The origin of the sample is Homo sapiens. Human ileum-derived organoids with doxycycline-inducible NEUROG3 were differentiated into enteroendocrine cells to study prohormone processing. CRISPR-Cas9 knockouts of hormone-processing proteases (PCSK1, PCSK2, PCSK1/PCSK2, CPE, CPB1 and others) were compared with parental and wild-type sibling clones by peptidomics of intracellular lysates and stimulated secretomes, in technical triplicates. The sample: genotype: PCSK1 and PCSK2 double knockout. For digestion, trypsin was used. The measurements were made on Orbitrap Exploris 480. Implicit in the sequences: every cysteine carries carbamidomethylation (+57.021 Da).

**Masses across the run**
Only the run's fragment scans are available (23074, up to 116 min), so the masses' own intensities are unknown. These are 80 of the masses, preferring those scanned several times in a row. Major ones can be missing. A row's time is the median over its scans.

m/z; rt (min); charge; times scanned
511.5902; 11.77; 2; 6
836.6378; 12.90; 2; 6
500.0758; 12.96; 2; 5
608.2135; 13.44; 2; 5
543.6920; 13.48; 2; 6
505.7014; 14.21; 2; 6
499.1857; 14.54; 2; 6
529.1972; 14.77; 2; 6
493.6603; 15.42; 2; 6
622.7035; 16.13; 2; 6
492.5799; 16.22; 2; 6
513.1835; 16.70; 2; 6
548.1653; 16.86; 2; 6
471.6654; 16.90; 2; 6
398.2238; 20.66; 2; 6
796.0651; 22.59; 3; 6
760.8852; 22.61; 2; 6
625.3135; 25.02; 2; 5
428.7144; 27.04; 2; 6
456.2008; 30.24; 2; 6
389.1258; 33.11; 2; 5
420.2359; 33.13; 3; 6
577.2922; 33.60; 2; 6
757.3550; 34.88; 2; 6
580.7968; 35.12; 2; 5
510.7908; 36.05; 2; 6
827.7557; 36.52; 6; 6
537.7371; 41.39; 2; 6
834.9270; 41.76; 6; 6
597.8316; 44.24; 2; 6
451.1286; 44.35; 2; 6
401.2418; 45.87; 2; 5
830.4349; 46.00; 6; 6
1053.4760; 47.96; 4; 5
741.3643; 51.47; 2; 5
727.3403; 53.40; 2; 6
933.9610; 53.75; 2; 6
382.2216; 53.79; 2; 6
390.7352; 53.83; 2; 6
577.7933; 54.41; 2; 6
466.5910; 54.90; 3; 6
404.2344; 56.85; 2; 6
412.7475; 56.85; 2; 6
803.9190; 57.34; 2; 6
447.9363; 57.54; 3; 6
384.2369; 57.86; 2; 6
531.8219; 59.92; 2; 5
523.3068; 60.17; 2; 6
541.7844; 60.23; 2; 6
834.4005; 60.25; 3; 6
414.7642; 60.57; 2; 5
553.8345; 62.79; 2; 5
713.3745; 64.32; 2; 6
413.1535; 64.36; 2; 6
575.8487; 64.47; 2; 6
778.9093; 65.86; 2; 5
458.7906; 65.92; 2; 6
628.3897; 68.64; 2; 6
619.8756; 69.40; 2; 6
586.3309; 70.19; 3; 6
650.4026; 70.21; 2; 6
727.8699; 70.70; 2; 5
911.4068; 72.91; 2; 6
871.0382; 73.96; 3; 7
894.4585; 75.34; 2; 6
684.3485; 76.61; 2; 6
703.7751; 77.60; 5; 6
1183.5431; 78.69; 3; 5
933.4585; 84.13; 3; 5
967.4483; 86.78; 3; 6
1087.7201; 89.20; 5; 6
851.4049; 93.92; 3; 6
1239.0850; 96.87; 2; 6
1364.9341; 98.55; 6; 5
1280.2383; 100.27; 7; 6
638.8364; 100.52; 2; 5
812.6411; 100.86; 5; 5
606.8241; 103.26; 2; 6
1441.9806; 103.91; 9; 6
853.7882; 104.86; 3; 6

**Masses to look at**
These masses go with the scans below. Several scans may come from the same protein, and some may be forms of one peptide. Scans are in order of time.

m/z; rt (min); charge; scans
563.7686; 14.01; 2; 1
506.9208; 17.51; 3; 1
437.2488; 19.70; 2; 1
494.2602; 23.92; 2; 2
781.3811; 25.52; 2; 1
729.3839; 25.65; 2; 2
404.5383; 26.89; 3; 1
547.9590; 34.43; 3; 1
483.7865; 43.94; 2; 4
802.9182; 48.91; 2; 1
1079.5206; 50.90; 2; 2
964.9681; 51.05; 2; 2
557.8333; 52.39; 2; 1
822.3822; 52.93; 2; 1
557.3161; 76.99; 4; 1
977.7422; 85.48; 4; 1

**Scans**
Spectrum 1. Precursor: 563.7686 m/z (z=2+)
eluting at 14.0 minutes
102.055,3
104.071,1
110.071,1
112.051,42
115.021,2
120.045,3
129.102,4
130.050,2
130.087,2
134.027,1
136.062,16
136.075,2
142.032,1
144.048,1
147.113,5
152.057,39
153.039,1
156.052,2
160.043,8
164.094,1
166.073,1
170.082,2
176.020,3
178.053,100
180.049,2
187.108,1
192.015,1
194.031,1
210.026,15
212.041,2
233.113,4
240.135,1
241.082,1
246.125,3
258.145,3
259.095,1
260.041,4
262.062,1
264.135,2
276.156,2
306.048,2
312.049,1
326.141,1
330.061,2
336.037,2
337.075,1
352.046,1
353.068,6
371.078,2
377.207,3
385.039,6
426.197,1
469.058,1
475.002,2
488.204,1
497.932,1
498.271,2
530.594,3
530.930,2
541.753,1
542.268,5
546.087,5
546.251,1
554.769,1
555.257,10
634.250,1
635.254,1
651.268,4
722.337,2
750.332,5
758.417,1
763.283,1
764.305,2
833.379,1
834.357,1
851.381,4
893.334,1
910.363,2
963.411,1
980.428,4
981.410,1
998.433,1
Best match: (+43.01)-RCQYVTEK
Conf.: very weak
From: Fructose-bisphosphate aldolase A (ALDOA, P04075) (or a close relative), if the peptide is right
Annotation:
102.055	imm. E
129.102	y_1-H2O
130.087	y_1-NH3
136.075	imm. Y
147.113	y_1
258.145	y_2-H2O
276.156	y_2
326.141	b_4++
377.207	y_3
426.197	b_6++
488.204	b_3
554.769	prec-H2O++
555.257	prec-NH3++
634.250	b_4-NH3
651.268	b_4
722.337	a_5
750.332	b_5
833.379	b_6-H2O
834.357	b_6-NH3
851.381	b_6
963.411	b_7-NH3
980.428	b_7

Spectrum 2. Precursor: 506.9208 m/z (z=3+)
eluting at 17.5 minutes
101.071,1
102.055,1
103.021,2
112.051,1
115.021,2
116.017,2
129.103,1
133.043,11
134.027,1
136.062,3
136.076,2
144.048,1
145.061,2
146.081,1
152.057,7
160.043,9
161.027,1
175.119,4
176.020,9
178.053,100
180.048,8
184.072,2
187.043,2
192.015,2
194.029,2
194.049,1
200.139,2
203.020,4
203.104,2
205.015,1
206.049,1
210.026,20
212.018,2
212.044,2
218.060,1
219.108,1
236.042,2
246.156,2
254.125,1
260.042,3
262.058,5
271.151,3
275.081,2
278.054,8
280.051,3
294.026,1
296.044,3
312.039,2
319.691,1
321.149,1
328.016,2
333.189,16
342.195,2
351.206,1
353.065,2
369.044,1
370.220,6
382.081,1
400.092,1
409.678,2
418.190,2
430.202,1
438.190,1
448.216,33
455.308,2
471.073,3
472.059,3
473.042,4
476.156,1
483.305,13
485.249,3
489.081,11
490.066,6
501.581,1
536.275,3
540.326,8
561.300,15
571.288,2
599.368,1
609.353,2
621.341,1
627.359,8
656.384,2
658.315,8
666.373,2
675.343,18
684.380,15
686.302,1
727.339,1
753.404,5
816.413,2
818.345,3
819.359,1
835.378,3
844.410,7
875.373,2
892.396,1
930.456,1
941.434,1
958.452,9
Best match: NRVIGSGCNLDSAR
Conf.: very strong
From: L-lactate dehydrogenase A chain (LDHA, P00338) (or a close relative)
Annotation:
133.043	imm. C(cam)
175.119	y_1
246.156	y_2
254.125	b_2-NH3
271.151	b_2
333.189	y_3
370.220	b_3
409.678	y_7-NH3++
418.190	y_7++
430.202	y_4-H2O
438.190	y_8-NH3++
448.216	y_4
455.308	a_4
483.305	b_4
536.275	b_10++
540.326	b_5
561.300	y_5
609.353	b_6-H2O
627.359	b_6
656.384	a_7
658.315	y_6-NH3
666.373	b_7-H2O
675.343	y_6
684.380	b_7
816.413	a_8
818.345	y_7-NH3
835.378	y_7
844.410	b_8
875.373	y_8-NH3
892.396	y_8
930.456	a_9
941.434	b_9-NH3
958.452	b_9

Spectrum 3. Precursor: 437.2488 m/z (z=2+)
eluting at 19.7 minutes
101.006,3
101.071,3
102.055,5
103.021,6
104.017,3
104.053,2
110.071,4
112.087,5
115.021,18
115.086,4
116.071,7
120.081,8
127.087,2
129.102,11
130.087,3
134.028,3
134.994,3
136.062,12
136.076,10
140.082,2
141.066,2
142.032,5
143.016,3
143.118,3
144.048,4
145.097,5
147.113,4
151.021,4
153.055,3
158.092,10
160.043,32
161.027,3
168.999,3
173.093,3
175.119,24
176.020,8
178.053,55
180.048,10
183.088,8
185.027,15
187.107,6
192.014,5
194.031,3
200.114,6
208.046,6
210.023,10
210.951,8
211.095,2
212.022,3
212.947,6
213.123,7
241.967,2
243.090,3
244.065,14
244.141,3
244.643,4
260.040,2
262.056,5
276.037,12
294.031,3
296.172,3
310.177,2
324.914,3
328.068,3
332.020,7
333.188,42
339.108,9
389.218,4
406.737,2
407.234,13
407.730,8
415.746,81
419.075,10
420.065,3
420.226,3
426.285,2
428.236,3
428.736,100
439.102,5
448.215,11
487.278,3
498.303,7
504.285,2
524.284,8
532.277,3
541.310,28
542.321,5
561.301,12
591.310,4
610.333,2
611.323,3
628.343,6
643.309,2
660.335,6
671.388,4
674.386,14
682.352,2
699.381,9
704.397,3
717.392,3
Best match: (+43.01)-RIIDSAR
Conf.: strong
From: 14-3-3 protein sigma (SFN, P31947)
Annotation:
112.087	imm. R-NH3
158.092	y_1-NH3
175.119	y_1
200.114	b_1
296.172	b_2-NH3
333.188	y_3
426.285	b_3
428.736	prec-NH3++
448.215	y_4
524.284	b_4-NH3
541.310	b_4
561.301	y_5
610.333	b_5-H2O
628.343	b_5
671.388	a_6
674.386	y_6
682.352	b_6-NH3
699.381	b_6

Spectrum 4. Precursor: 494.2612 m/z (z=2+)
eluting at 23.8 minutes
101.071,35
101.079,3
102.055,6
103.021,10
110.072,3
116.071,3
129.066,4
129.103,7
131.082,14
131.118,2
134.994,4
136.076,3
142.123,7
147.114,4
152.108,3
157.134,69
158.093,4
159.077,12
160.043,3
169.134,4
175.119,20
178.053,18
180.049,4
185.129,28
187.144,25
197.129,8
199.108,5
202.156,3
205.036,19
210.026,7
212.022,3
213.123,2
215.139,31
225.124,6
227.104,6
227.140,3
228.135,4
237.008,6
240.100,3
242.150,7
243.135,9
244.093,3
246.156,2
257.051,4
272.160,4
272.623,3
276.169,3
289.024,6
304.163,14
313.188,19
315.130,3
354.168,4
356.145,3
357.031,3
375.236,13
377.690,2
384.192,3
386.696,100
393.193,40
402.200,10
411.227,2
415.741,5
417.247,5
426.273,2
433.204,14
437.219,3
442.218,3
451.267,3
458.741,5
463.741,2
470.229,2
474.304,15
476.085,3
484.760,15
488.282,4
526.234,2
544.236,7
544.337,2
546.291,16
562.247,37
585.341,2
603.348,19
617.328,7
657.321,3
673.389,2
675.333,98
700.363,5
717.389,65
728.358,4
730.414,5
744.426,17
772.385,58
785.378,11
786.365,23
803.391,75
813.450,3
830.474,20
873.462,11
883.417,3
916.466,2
Best match: ALQLEEER
Conf.: very strong
From: Ezrin (EZR, P15311)
Annotation:
101.071	imm. Q
102.055	imm. E
157.134	a_2
158.093	y_1-NH3
175.119	y_1
185.129	b_2
272.623	y_4-H2O++
304.163	y_2
313.188	b_3
393.193	y_6-H2O++
402.200	y_6++
426.273	b_4
433.204	y_3
458.741	y_7++
544.236	y_4-H2O
562.247	y_4
657.321	y_5-H2O
675.333	y_5
785.378	y_6-H2O
786.365	y_6-NH3
803.391	y_6
Probable co-eluting peptide: SAINEVVTR [z=2] - b_2 159.077, b_3 272.160, y_2 276.169, y_3 375.236, y_4 474.304, y_5 603.348, y_6 717.389, y_7 830.474

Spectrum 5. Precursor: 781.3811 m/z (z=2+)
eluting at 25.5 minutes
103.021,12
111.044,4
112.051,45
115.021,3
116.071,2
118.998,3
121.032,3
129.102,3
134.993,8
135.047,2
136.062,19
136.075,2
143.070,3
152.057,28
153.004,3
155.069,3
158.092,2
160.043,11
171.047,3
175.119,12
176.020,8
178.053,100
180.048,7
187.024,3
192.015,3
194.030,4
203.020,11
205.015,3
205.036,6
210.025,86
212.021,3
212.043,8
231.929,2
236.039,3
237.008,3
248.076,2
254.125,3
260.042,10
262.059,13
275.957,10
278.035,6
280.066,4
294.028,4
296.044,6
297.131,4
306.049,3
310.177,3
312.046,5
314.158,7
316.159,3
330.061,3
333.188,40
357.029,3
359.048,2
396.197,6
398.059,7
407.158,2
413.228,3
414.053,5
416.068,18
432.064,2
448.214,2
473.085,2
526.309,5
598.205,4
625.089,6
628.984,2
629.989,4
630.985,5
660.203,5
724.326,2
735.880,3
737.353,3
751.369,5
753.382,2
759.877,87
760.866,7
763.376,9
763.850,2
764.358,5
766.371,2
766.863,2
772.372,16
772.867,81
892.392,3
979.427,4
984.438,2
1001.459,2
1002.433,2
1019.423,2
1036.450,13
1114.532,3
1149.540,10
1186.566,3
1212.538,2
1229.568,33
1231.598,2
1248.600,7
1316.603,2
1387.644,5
Relative to scan 2, the neutral mass is about 43.01 Da heavier. Recurring here: scan 2's y_1, y_3, y_4 and y_8. Shifted by that mass: that scan's b_2 to 314.158, b_3 to 413.228, b_4 to 526.309, b_9 to 1001.459.
Best match: (+43.01)-NRVIGSGCNLDSAR
Conf.: weak
From: L-lactate dehydrogenase A chain (LDHA, P00338) (or a close relative), if the peptide is right
Annotation:
158.092	y_1-NH3
175.119	y_1
297.131	b_2-NH3
314.158	b_2
316.159	y_3-NH3
333.188	y_3
396.197	b_3-NH3
413.228	b_3
448.214	y_4
526.309	b_4
772.372	prec-H2O++
772.867	prec-NH3++
892.392	y_8
979.427	y_9
984.438	b_9-NH3
1001.459	b_9
1019.423	y_10-NH3
1036.450	y_10
1114.532	b_10
1149.540	y_11
1212.538	b_11-NH3
1229.568	b_11
1248.600	y_12
1316.603	b_12
1387.644	b_13

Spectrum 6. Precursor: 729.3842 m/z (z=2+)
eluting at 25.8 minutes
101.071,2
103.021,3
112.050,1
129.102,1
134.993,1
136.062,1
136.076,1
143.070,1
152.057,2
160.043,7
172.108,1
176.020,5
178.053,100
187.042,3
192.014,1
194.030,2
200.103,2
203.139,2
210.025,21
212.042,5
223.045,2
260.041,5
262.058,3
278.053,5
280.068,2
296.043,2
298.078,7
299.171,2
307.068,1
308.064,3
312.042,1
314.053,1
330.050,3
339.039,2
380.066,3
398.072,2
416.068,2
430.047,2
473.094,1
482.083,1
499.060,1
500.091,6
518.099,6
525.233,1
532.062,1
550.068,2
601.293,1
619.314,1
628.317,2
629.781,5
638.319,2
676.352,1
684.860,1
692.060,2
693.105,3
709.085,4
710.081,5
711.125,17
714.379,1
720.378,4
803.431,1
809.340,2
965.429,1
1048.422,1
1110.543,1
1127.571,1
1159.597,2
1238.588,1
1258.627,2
Best match: QAVDQIKSQEQLA
Conf.: strong
From: Ezrin (EZR, P15311)
Annotation:
101.071	a_1
172.108	a_2
200.103	b_2
203.139	y_2
299.171	b_3
525.233	b_5-NH3
619.314	b_11-H2O++
628.317	b_11++
638.319	b_6-NH3
676.352	b_12-NH3++
684.860	b_12++
720.378	prec-H2O++
803.431	y_7
1110.543	b_10-NH3
1127.571	b_10
1159.597	y_10

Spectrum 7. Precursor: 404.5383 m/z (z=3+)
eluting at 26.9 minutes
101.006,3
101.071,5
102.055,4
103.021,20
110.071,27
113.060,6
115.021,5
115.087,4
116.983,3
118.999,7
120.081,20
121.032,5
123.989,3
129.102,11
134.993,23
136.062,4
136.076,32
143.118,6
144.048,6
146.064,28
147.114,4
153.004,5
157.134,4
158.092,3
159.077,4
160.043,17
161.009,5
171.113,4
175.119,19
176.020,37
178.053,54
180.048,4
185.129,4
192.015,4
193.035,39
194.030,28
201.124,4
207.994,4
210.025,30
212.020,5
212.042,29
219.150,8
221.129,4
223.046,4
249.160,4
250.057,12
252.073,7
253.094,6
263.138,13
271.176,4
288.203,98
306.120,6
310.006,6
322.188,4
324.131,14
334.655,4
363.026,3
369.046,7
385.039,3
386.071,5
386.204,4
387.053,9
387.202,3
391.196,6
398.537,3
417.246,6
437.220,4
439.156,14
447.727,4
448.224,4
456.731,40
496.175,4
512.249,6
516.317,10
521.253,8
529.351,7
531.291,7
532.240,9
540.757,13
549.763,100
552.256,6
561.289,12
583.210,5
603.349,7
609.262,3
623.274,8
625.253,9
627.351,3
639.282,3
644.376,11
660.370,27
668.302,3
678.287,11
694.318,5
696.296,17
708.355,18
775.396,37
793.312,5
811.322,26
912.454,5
Best match: LGEHDGSLDLR
Conf.: very strong
From: Transmembrane channel-like protein 5 (TMC5, Q6UXY8)
Annotation:
102.055	imm. E
110.071	imm. H
143.118	a_2
158.092	y_1-NH3
171.113	b_2
175.119	y_1
271.176	y_2-NH3
288.203	y_2
306.120	internal GEH-H2O
324.131	internal GEH
386.204	y_3-NH3
398.537	prec-H2O+++
439.156	internal GEHD
447.727	y_8-H2O++
456.731	y_8++
512.249	y_9-H2O++
516.317	y_4
521.253	y_9++
540.757	y_10-H2O++
549.763	y_10++
603.349	y_5
609.262	b_6
660.370	y_6
668.302	a_7
678.287	b_7-H2O
696.296	b_7
775.396	y_7
912.454	y_8

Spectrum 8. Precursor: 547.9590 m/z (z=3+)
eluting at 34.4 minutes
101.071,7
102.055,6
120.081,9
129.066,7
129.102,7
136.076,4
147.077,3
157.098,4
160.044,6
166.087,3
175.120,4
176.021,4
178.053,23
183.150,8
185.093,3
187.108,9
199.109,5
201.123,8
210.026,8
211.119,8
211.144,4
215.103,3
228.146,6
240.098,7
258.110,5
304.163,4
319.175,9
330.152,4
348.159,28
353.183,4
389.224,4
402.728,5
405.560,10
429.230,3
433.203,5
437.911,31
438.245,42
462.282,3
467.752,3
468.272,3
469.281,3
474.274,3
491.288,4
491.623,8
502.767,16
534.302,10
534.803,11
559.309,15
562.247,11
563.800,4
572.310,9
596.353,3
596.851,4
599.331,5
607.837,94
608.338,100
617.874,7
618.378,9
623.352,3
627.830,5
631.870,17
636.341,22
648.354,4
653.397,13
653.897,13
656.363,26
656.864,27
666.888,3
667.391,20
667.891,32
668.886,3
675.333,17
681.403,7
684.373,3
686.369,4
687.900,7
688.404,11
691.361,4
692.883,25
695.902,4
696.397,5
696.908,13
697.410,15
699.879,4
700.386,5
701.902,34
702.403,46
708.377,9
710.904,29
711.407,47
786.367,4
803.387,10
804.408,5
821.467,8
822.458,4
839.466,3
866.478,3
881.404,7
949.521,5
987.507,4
Against scan 4, the neutral mass is about 654.35 Da heavier. Recurring here: that scan's y_1, y_2, y_3, y_4, y_5 and y_6. Shifted by that mass: that scan's b_2 to 839.466 (b_7 here).
Best match: EQIQRALQLEEER
Conf.: very strong
From: Ezrin (EZR, P15311)
Annotation:
101.071	imm. Q
102.055	a_1
175.120	y_1
240.098	b_2-H2O
258.110	b_2
304.163	y_2
319.175	b_5-H2O++
353.183	b_3-H2O
433.203	y_3
562.247	y_4
563.800	y_9-NH3++
572.310	y_9++
627.830	y_10-NH3++
636.341	y_10++
675.333	y_5
684.373	y_11-NH3++
692.883	y_11++
708.377	b_6-H2O
786.367	y_6-NH3
803.387	y_6
821.467	b_7-H2O
822.458	b_7-NH3
839.466	b_7
949.521	b_8-H2O
987.507	y_8

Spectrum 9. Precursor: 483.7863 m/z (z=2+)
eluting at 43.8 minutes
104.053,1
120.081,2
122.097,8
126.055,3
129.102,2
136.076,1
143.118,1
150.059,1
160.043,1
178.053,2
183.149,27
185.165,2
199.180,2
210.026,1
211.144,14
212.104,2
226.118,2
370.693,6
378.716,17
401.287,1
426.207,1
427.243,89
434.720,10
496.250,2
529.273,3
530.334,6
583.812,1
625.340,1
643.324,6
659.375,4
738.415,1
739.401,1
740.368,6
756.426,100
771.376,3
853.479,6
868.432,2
Best match: LPPEERLI
Conf.: very strong
From: Protein crumbs homolog 3 (CRB3, Q9BUF7)
Annotation:
183.149	a_2
211.144	b_2
378.716	y_6++
401.287	y_3
427.243	y_7++
530.334	y_4
659.375	y_5
738.415	y_6-H2O
739.401	y_6-NH3
756.426	y_6
853.479	y_7

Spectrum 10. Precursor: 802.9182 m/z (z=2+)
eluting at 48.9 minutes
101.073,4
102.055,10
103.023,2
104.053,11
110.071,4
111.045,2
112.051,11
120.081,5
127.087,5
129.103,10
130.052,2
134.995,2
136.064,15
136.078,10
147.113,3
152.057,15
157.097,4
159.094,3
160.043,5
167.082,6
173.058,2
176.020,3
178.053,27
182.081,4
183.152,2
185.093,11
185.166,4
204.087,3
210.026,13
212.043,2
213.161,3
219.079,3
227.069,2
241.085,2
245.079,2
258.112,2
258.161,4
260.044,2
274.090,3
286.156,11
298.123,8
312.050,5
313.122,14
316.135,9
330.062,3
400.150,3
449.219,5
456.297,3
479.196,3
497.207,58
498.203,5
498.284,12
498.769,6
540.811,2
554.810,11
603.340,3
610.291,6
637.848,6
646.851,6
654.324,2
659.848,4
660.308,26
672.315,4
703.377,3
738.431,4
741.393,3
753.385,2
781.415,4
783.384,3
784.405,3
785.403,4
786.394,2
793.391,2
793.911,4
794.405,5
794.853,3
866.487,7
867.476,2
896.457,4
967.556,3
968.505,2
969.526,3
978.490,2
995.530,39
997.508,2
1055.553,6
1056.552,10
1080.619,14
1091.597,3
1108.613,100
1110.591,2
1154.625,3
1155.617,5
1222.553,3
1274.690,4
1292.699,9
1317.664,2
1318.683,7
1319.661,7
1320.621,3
Best match: VLSRPNAQELPSMY
Conf.: very strong
From: Prohibitin-2 (PHB2, Q99623)
Annotation:
101.073	imm. Q
102.055	imm. E
104.053	imm. M
136.078	imm. Y
157.097	internal PS-CO
167.082	internal PS-H2O
182.081	y_1
185.093	internal PS
185.166	a_2
213.161	b_2
219.079	internal SM
298.123	internal PSM-H2O
313.122	y_2
316.135	internal PSM
400.150	y_3
456.297	b_4
479.196	y_4-H2O
497.207	y_4
554.810	b_10++
603.340	b_11++
610.291	y_5
637.848	b_12-H2O++
646.851	b_12++
703.377	b_13-H2O++
738.431	b_7
753.385	y_13++
793.911	prec-H2O++
794.405	prec-NH3++
866.487	b_8
978.490	b_9-NH3
995.530	b_9
1080.619	a_10
1091.597	b_10-NH3
1108.613	b_10
1274.690	b_12-H2O
1292.699	b_12

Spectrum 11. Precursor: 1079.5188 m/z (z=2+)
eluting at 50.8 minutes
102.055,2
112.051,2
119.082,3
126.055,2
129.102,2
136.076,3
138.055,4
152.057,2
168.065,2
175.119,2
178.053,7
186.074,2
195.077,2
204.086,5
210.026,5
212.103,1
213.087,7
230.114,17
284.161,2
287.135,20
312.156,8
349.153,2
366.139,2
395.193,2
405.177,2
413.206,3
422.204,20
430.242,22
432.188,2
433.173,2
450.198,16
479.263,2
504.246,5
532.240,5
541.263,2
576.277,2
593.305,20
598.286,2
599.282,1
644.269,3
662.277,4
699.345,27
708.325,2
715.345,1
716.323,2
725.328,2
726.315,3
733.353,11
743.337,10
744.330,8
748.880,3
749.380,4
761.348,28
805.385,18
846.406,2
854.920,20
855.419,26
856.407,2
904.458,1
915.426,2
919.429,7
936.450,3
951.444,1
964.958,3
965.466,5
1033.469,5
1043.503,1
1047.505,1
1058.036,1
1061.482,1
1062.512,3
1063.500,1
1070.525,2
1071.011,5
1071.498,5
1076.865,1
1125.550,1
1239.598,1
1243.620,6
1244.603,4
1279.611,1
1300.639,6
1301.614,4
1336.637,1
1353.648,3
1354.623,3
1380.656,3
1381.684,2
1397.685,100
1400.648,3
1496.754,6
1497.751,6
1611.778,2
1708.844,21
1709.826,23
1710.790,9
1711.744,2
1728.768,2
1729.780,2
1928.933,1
Best match: TQGYPDVPGPLNNPDYPGTR
Conf.: very strong
From: Transmembrane channel-like protein 5 (TMC5, Q6UXY8)
Annotation:
136.076	imm. Y
175.119	y_1
212.103	b_2-H2O
213.087	b_2-NH3
230.114	b_2
287.135	b_3
312.156	internal PDV
349.153	internal QGY
422.204	a_4
430.242	y_4
432.188	b_4-H2O
433.173	b_4-NH3
450.198	b_4
479.263	internal PGPLN
576.277	y_5-NH3
593.305	y_5
644.269	b_6-H2O
662.277	b_6
699.345	y_13++
708.325	y_6
733.353	a_7
743.337	b_7-H2O
748.880	y_14++
749.380	y_14++ isotope
761.348	b_7
805.385	y_7
846.406	y_16-NH3++
854.920	y_16++
855.419	y_16++ isotope
915.426	b_9
919.429	y_8
936.450	y_17++
964.958	y_18++
965.466	y_18++ isotope
1033.469	y_9
1071.011	prec-NH3++
1125.550	b_11
1239.598	b_12
1243.620	y_11
1300.639	y_12
1353.648	b_13
1380.656	y_13-NH3
1397.685	y_13
1496.754	y_14
1497.751	y_14 isotope
1611.778	y_15
1708.844	y_16
1710.790	b_16-H2O
1928.933	y_18

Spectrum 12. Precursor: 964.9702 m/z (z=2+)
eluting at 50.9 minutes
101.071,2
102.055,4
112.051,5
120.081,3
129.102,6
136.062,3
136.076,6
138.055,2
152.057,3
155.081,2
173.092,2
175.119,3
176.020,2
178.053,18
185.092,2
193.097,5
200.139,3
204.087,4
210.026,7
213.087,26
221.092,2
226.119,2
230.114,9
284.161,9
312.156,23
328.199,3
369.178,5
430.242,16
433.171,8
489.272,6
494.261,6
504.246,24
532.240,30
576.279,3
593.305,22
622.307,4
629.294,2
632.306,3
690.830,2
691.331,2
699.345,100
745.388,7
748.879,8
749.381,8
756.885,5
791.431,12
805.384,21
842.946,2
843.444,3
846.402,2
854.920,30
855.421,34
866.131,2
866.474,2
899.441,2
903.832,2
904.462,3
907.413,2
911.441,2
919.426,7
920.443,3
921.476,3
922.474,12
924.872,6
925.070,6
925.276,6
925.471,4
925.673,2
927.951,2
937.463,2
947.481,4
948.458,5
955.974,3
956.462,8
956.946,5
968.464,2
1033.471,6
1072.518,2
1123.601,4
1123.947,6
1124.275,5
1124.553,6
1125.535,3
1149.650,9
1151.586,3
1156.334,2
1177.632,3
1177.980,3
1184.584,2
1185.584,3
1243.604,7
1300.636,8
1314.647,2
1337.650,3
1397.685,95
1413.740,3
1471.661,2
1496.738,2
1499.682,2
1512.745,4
Compared with scan 11, this peptide measures about 229.10 Da lighter. Shared peaks include scan 11's y_8, y_9, y_11, y_12, y_13, y_13++, y_14++ and y_16++. Moved by the same mass: scan 11's b_6 to 433.171 (b_4 here), b_7 to 532.240 (b_5 here).
Best match: GYPDVPGPLNNPDYPGTR
Conf.: very strong
From: Transmembrane channel-like protein 5 (TMC5, Q6UXY8)
Annotation:
136.076	imm. Y
155.081	internal PG
175.119	y_1
185.092	internal PD-CO
193.097	a_2
213.087	internal PD
221.092	b_2
312.156	internal PDV
369.178	internal DVPG
430.242	y_4
433.171	b_4
504.246	a_5
532.240	b_5
576.279	y_5-NH3
593.305	y_5
622.307	y_11++
629.294	b_6
690.830	y_13-NH3++
691.331	y_13-NH3++ isotope
699.345	y_13++
748.879	y_14++
749.381	y_14++ isotope
805.384	y_7
846.402	y_16-NH3++
854.920	y_16++
855.421	y_16++ isotope
919.426	y_8
1033.471	y_9
1243.604	y_11
1300.636	y_12
1397.685	y_13
1499.682	b_14

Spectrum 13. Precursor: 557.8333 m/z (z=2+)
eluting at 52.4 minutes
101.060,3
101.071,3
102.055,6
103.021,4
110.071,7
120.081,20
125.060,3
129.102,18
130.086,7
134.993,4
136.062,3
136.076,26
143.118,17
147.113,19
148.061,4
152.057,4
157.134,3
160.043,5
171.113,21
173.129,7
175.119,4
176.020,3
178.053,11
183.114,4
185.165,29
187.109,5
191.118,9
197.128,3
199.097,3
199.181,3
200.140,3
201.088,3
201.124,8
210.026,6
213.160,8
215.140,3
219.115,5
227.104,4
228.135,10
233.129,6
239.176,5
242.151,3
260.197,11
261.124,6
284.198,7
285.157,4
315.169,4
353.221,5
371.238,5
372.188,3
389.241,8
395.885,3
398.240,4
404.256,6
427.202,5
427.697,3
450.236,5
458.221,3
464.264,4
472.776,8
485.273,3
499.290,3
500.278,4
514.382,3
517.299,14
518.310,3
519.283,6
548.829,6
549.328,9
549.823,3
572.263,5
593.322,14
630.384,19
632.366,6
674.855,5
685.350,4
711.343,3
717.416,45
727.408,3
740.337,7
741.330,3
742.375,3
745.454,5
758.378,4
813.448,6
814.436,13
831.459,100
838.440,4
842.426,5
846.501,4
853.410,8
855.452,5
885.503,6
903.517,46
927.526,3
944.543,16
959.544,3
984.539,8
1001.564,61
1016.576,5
Best match: LGINSLQELK
Conf.: very strong
From: Tumor protein D52 (TPD52, P55327)
Annotation:
101.071	imm. Q
102.055	imm. E
129.102	y_1-H2O
130.086	y_1-NH3
143.118	a_2
147.113	y_1
171.113	b_2
173.129	internal SL-CO
183.114	internal SL-H2O
200.140	internal IN-CO
201.124	internal SL
228.135	internal IN
242.151	internal LQ
260.197	y_2
284.198	b_3
285.157	internal GIN
315.169	internal INS
372.188	internal GINS
389.241	y_3
398.240	b_4
464.264	y_8-NH3++
472.776	y_8++
485.273	b_5
499.290	y_4-H2O
500.278	y_4-NH3
517.299	y_4
630.384	y_5
717.416	y_6
813.448	y_7-H2O
814.436	y_7-NH3
831.459	y_7
838.440	b_8-NH3
855.452	b_8
944.543	y_8
984.539	y_9-NH3
1001.564	y_9

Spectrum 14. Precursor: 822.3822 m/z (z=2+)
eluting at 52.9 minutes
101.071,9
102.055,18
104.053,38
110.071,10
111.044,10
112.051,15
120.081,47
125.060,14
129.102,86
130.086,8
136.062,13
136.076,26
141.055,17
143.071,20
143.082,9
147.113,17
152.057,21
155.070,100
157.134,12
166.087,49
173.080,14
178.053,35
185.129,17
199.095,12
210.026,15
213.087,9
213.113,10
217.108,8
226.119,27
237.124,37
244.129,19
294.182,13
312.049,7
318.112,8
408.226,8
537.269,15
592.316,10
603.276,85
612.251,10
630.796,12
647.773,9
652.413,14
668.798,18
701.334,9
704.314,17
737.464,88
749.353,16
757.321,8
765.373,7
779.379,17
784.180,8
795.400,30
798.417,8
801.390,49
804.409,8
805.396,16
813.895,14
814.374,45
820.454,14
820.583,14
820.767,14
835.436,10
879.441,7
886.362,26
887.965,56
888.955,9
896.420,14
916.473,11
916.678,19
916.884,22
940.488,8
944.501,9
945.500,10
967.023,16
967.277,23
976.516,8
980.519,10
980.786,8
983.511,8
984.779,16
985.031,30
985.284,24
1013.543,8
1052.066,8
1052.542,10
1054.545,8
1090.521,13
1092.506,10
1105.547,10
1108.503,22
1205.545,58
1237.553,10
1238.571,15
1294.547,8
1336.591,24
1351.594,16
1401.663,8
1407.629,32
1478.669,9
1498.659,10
Best match: LAEQAERYEDMAAF
Conf.: very strong
From: 14-3-3 protein sigma (SFN, P31947)
Annotation:
101.071	imm. Q
102.055	imm. E
104.053	imm. M
120.081	imm. F
136.076	imm. Y
157.134	a_2
166.087	y_1
185.129	b_2
237.124	y_2
318.112	internal DMA
603.276	b_10++
668.798	b_11++
704.314	b_12++
757.321	y_13-NH3++
798.417	b_7
1090.521	b_9
1205.545	b_10
1336.591	b_11
1407.629	b_12
1478.669	b_13

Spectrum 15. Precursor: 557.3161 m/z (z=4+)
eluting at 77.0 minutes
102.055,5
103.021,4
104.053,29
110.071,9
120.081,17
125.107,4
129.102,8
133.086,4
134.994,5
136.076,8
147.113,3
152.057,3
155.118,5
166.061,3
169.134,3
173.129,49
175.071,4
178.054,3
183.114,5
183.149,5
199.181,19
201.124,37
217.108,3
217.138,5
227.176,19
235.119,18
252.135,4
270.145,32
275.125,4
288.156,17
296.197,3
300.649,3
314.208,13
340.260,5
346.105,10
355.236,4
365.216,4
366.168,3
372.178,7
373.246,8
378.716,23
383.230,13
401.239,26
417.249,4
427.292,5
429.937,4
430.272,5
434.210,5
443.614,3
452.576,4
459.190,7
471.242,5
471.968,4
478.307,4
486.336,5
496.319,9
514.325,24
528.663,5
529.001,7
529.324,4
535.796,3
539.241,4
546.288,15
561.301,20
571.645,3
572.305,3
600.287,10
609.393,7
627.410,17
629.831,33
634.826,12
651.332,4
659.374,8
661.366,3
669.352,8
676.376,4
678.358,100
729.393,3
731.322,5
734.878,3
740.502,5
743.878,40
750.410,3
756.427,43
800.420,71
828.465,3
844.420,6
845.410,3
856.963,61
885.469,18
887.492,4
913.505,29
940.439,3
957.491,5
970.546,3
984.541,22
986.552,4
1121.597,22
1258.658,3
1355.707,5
Best match: LSSLIILMPHHVEPLERLE
Conf.: very strong
From: Serpin H1 (SERPINH1, P50454)
Annotation:
102.055	imm. E
104.053	imm. M
110.071	imm. H
173.129	a_2
175.071	internal SS
183.114	b_2-H2O
199.181	internal LI-CO
201.124	b_2
227.176	internal LI
235.119	internal PH
270.145	b_3-H2O
275.125	internal HH
288.156	b_3
296.197	internal SLI-H2O
314.208	internal SLI
340.260	internal LII
372.178	internal PHH
373.246	a_4
378.716	y_6++
383.230	b_4-H2O
401.239	b_4
417.249	y_3
427.292	internal SLII
452.576	y_11+++
496.319	b_5-H2O
514.325	b_5
546.288	y_4
561.301	y_9++
571.645	y_14+++
600.287	internal PHHVE
609.393	b_6-H2O
627.410	b_6
629.831	y_10++
659.374	y_5
669.352	y_11-H2O++
678.358	y_11++
734.878	y_12-H2O++
743.878	y_12++
756.427	y_6
800.420	y_13++
856.963	y_14++
885.469	y_7
913.505	y_15++
984.541	y_8
1121.597	y_9
1258.658	y_10
1355.707	y_11

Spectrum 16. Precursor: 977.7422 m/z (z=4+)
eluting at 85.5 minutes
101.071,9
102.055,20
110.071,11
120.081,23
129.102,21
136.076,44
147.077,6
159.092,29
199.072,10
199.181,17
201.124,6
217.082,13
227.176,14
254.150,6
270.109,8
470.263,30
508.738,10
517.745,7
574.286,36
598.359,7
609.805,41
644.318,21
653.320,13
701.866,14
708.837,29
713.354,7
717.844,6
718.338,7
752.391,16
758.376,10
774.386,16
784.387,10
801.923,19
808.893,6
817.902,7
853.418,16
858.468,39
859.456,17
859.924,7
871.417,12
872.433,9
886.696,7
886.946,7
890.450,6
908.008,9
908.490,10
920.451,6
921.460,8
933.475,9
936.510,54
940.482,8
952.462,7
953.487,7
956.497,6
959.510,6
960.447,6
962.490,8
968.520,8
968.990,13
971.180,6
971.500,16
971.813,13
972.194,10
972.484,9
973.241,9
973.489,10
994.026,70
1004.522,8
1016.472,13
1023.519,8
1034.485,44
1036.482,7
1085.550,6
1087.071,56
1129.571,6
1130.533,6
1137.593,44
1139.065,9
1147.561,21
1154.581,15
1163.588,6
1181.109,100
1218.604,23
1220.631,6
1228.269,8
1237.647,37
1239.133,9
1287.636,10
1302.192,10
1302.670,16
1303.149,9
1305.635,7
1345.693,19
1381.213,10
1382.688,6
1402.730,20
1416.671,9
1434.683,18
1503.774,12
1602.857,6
Best match: ILGQEGDASYLASEISTWDGVIVTPSEKAYEKPPEK
Conf.: very strong
From: Interleukin enhancer-binding factor 2 (ILF2, Q12905)
Annotation:
101.071	imm. Q
102.055	imm. E
129.102	y_1-H2O
136.076	imm. Y
159.092	imm. W
199.072	internal SE-H2O
199.181	a_2
201.124	internal IS
217.082	internal SE
227.176	b_2
470.263	y_4
598.359	y_5
701.866	y_12++
713.354	b_7
752.391	y_13++
784.387	b_8
801.923	y_14++
853.418	b_9-H2O
858.468	y_15++
871.417	b_9
908.008	y_16++
936.510	y_17++
973.241	prec-H2O++++
973.489	prec-NH3++++
994.026	y_18++
1016.472	b_10-H2O
1034.485	b_10
1087.071	y_19++
1129.571	b_11-H2O
1130.533	b_11-NH3
1137.593	y_20++
1147.561	b_11
1181.109	y_21++
1218.604	b_12
1237.647	y_22++
1287.636	b_13-H2O
1305.635	b_13
1345.693	y_24++
1381.213	y_25++
1402.730	y_12
1416.671	b_14-H2O
1434.683	b_14
1503.774	y_13
1602.857	y_14

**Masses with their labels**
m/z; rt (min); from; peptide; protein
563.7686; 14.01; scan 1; (+43.01)-RCQYVTEK (only a guess); ALDOA (or a close relative), if the peptide is right
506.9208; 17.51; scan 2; NRVIGSGCNLDSAR; LDHA (or a close relative)
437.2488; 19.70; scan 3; (+43.01)-RIIDSAR; SFN
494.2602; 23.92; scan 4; ALQLEEER; EZR
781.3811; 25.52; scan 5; (+43.01)-NRVIGSGCNLDSAR (uncertain); LDHA (or a close relative), if the peptide is right
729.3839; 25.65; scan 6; QAVDQIKSQEQLA; EZR
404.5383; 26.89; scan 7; LGEHDGSLDLR; TMC5
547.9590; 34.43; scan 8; EQIQRALQLEEER; EZR
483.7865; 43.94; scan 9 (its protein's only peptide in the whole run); LPPEERLI; CRB3 (rests on one peptide)
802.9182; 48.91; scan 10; VLSRPNAQELPSMY; PHB2
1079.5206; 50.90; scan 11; TQGYPDVPGPLNNPDYPGTR; TMC5
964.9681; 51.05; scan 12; GYPDVPGPLNNPDYPGTR; TMC5
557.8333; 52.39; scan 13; LGINSLQELK; TPD52
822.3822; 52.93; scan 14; LAEQAERYEDMAAF; SFN
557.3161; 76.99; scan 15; LSSLIILMPHHVEPLERLE; SERPINH1
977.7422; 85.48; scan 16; ILGQEGDASYLASEISTWDGVIVTPSEKAYEKPPEK; ILF2

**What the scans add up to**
- Scans 3 and 14: 2 peptides of 14-3-3 protein sigma (SFN, P31947). These scans cover residues 12-25 and 142-148 of its 248 residues.
- Scans 4, 6 and 8: 3 peptides of Ezrin (EZR, P15311). These scans cover residues 367-379 and 406-418 of its 586 residues.
- Scans 7, 11 and 12: 3 peptides of Transmembrane channel-like protein 5 (TMC5, Q6UXY8). These scans cover residues 32-51 and 984-994 of its 1006 residues.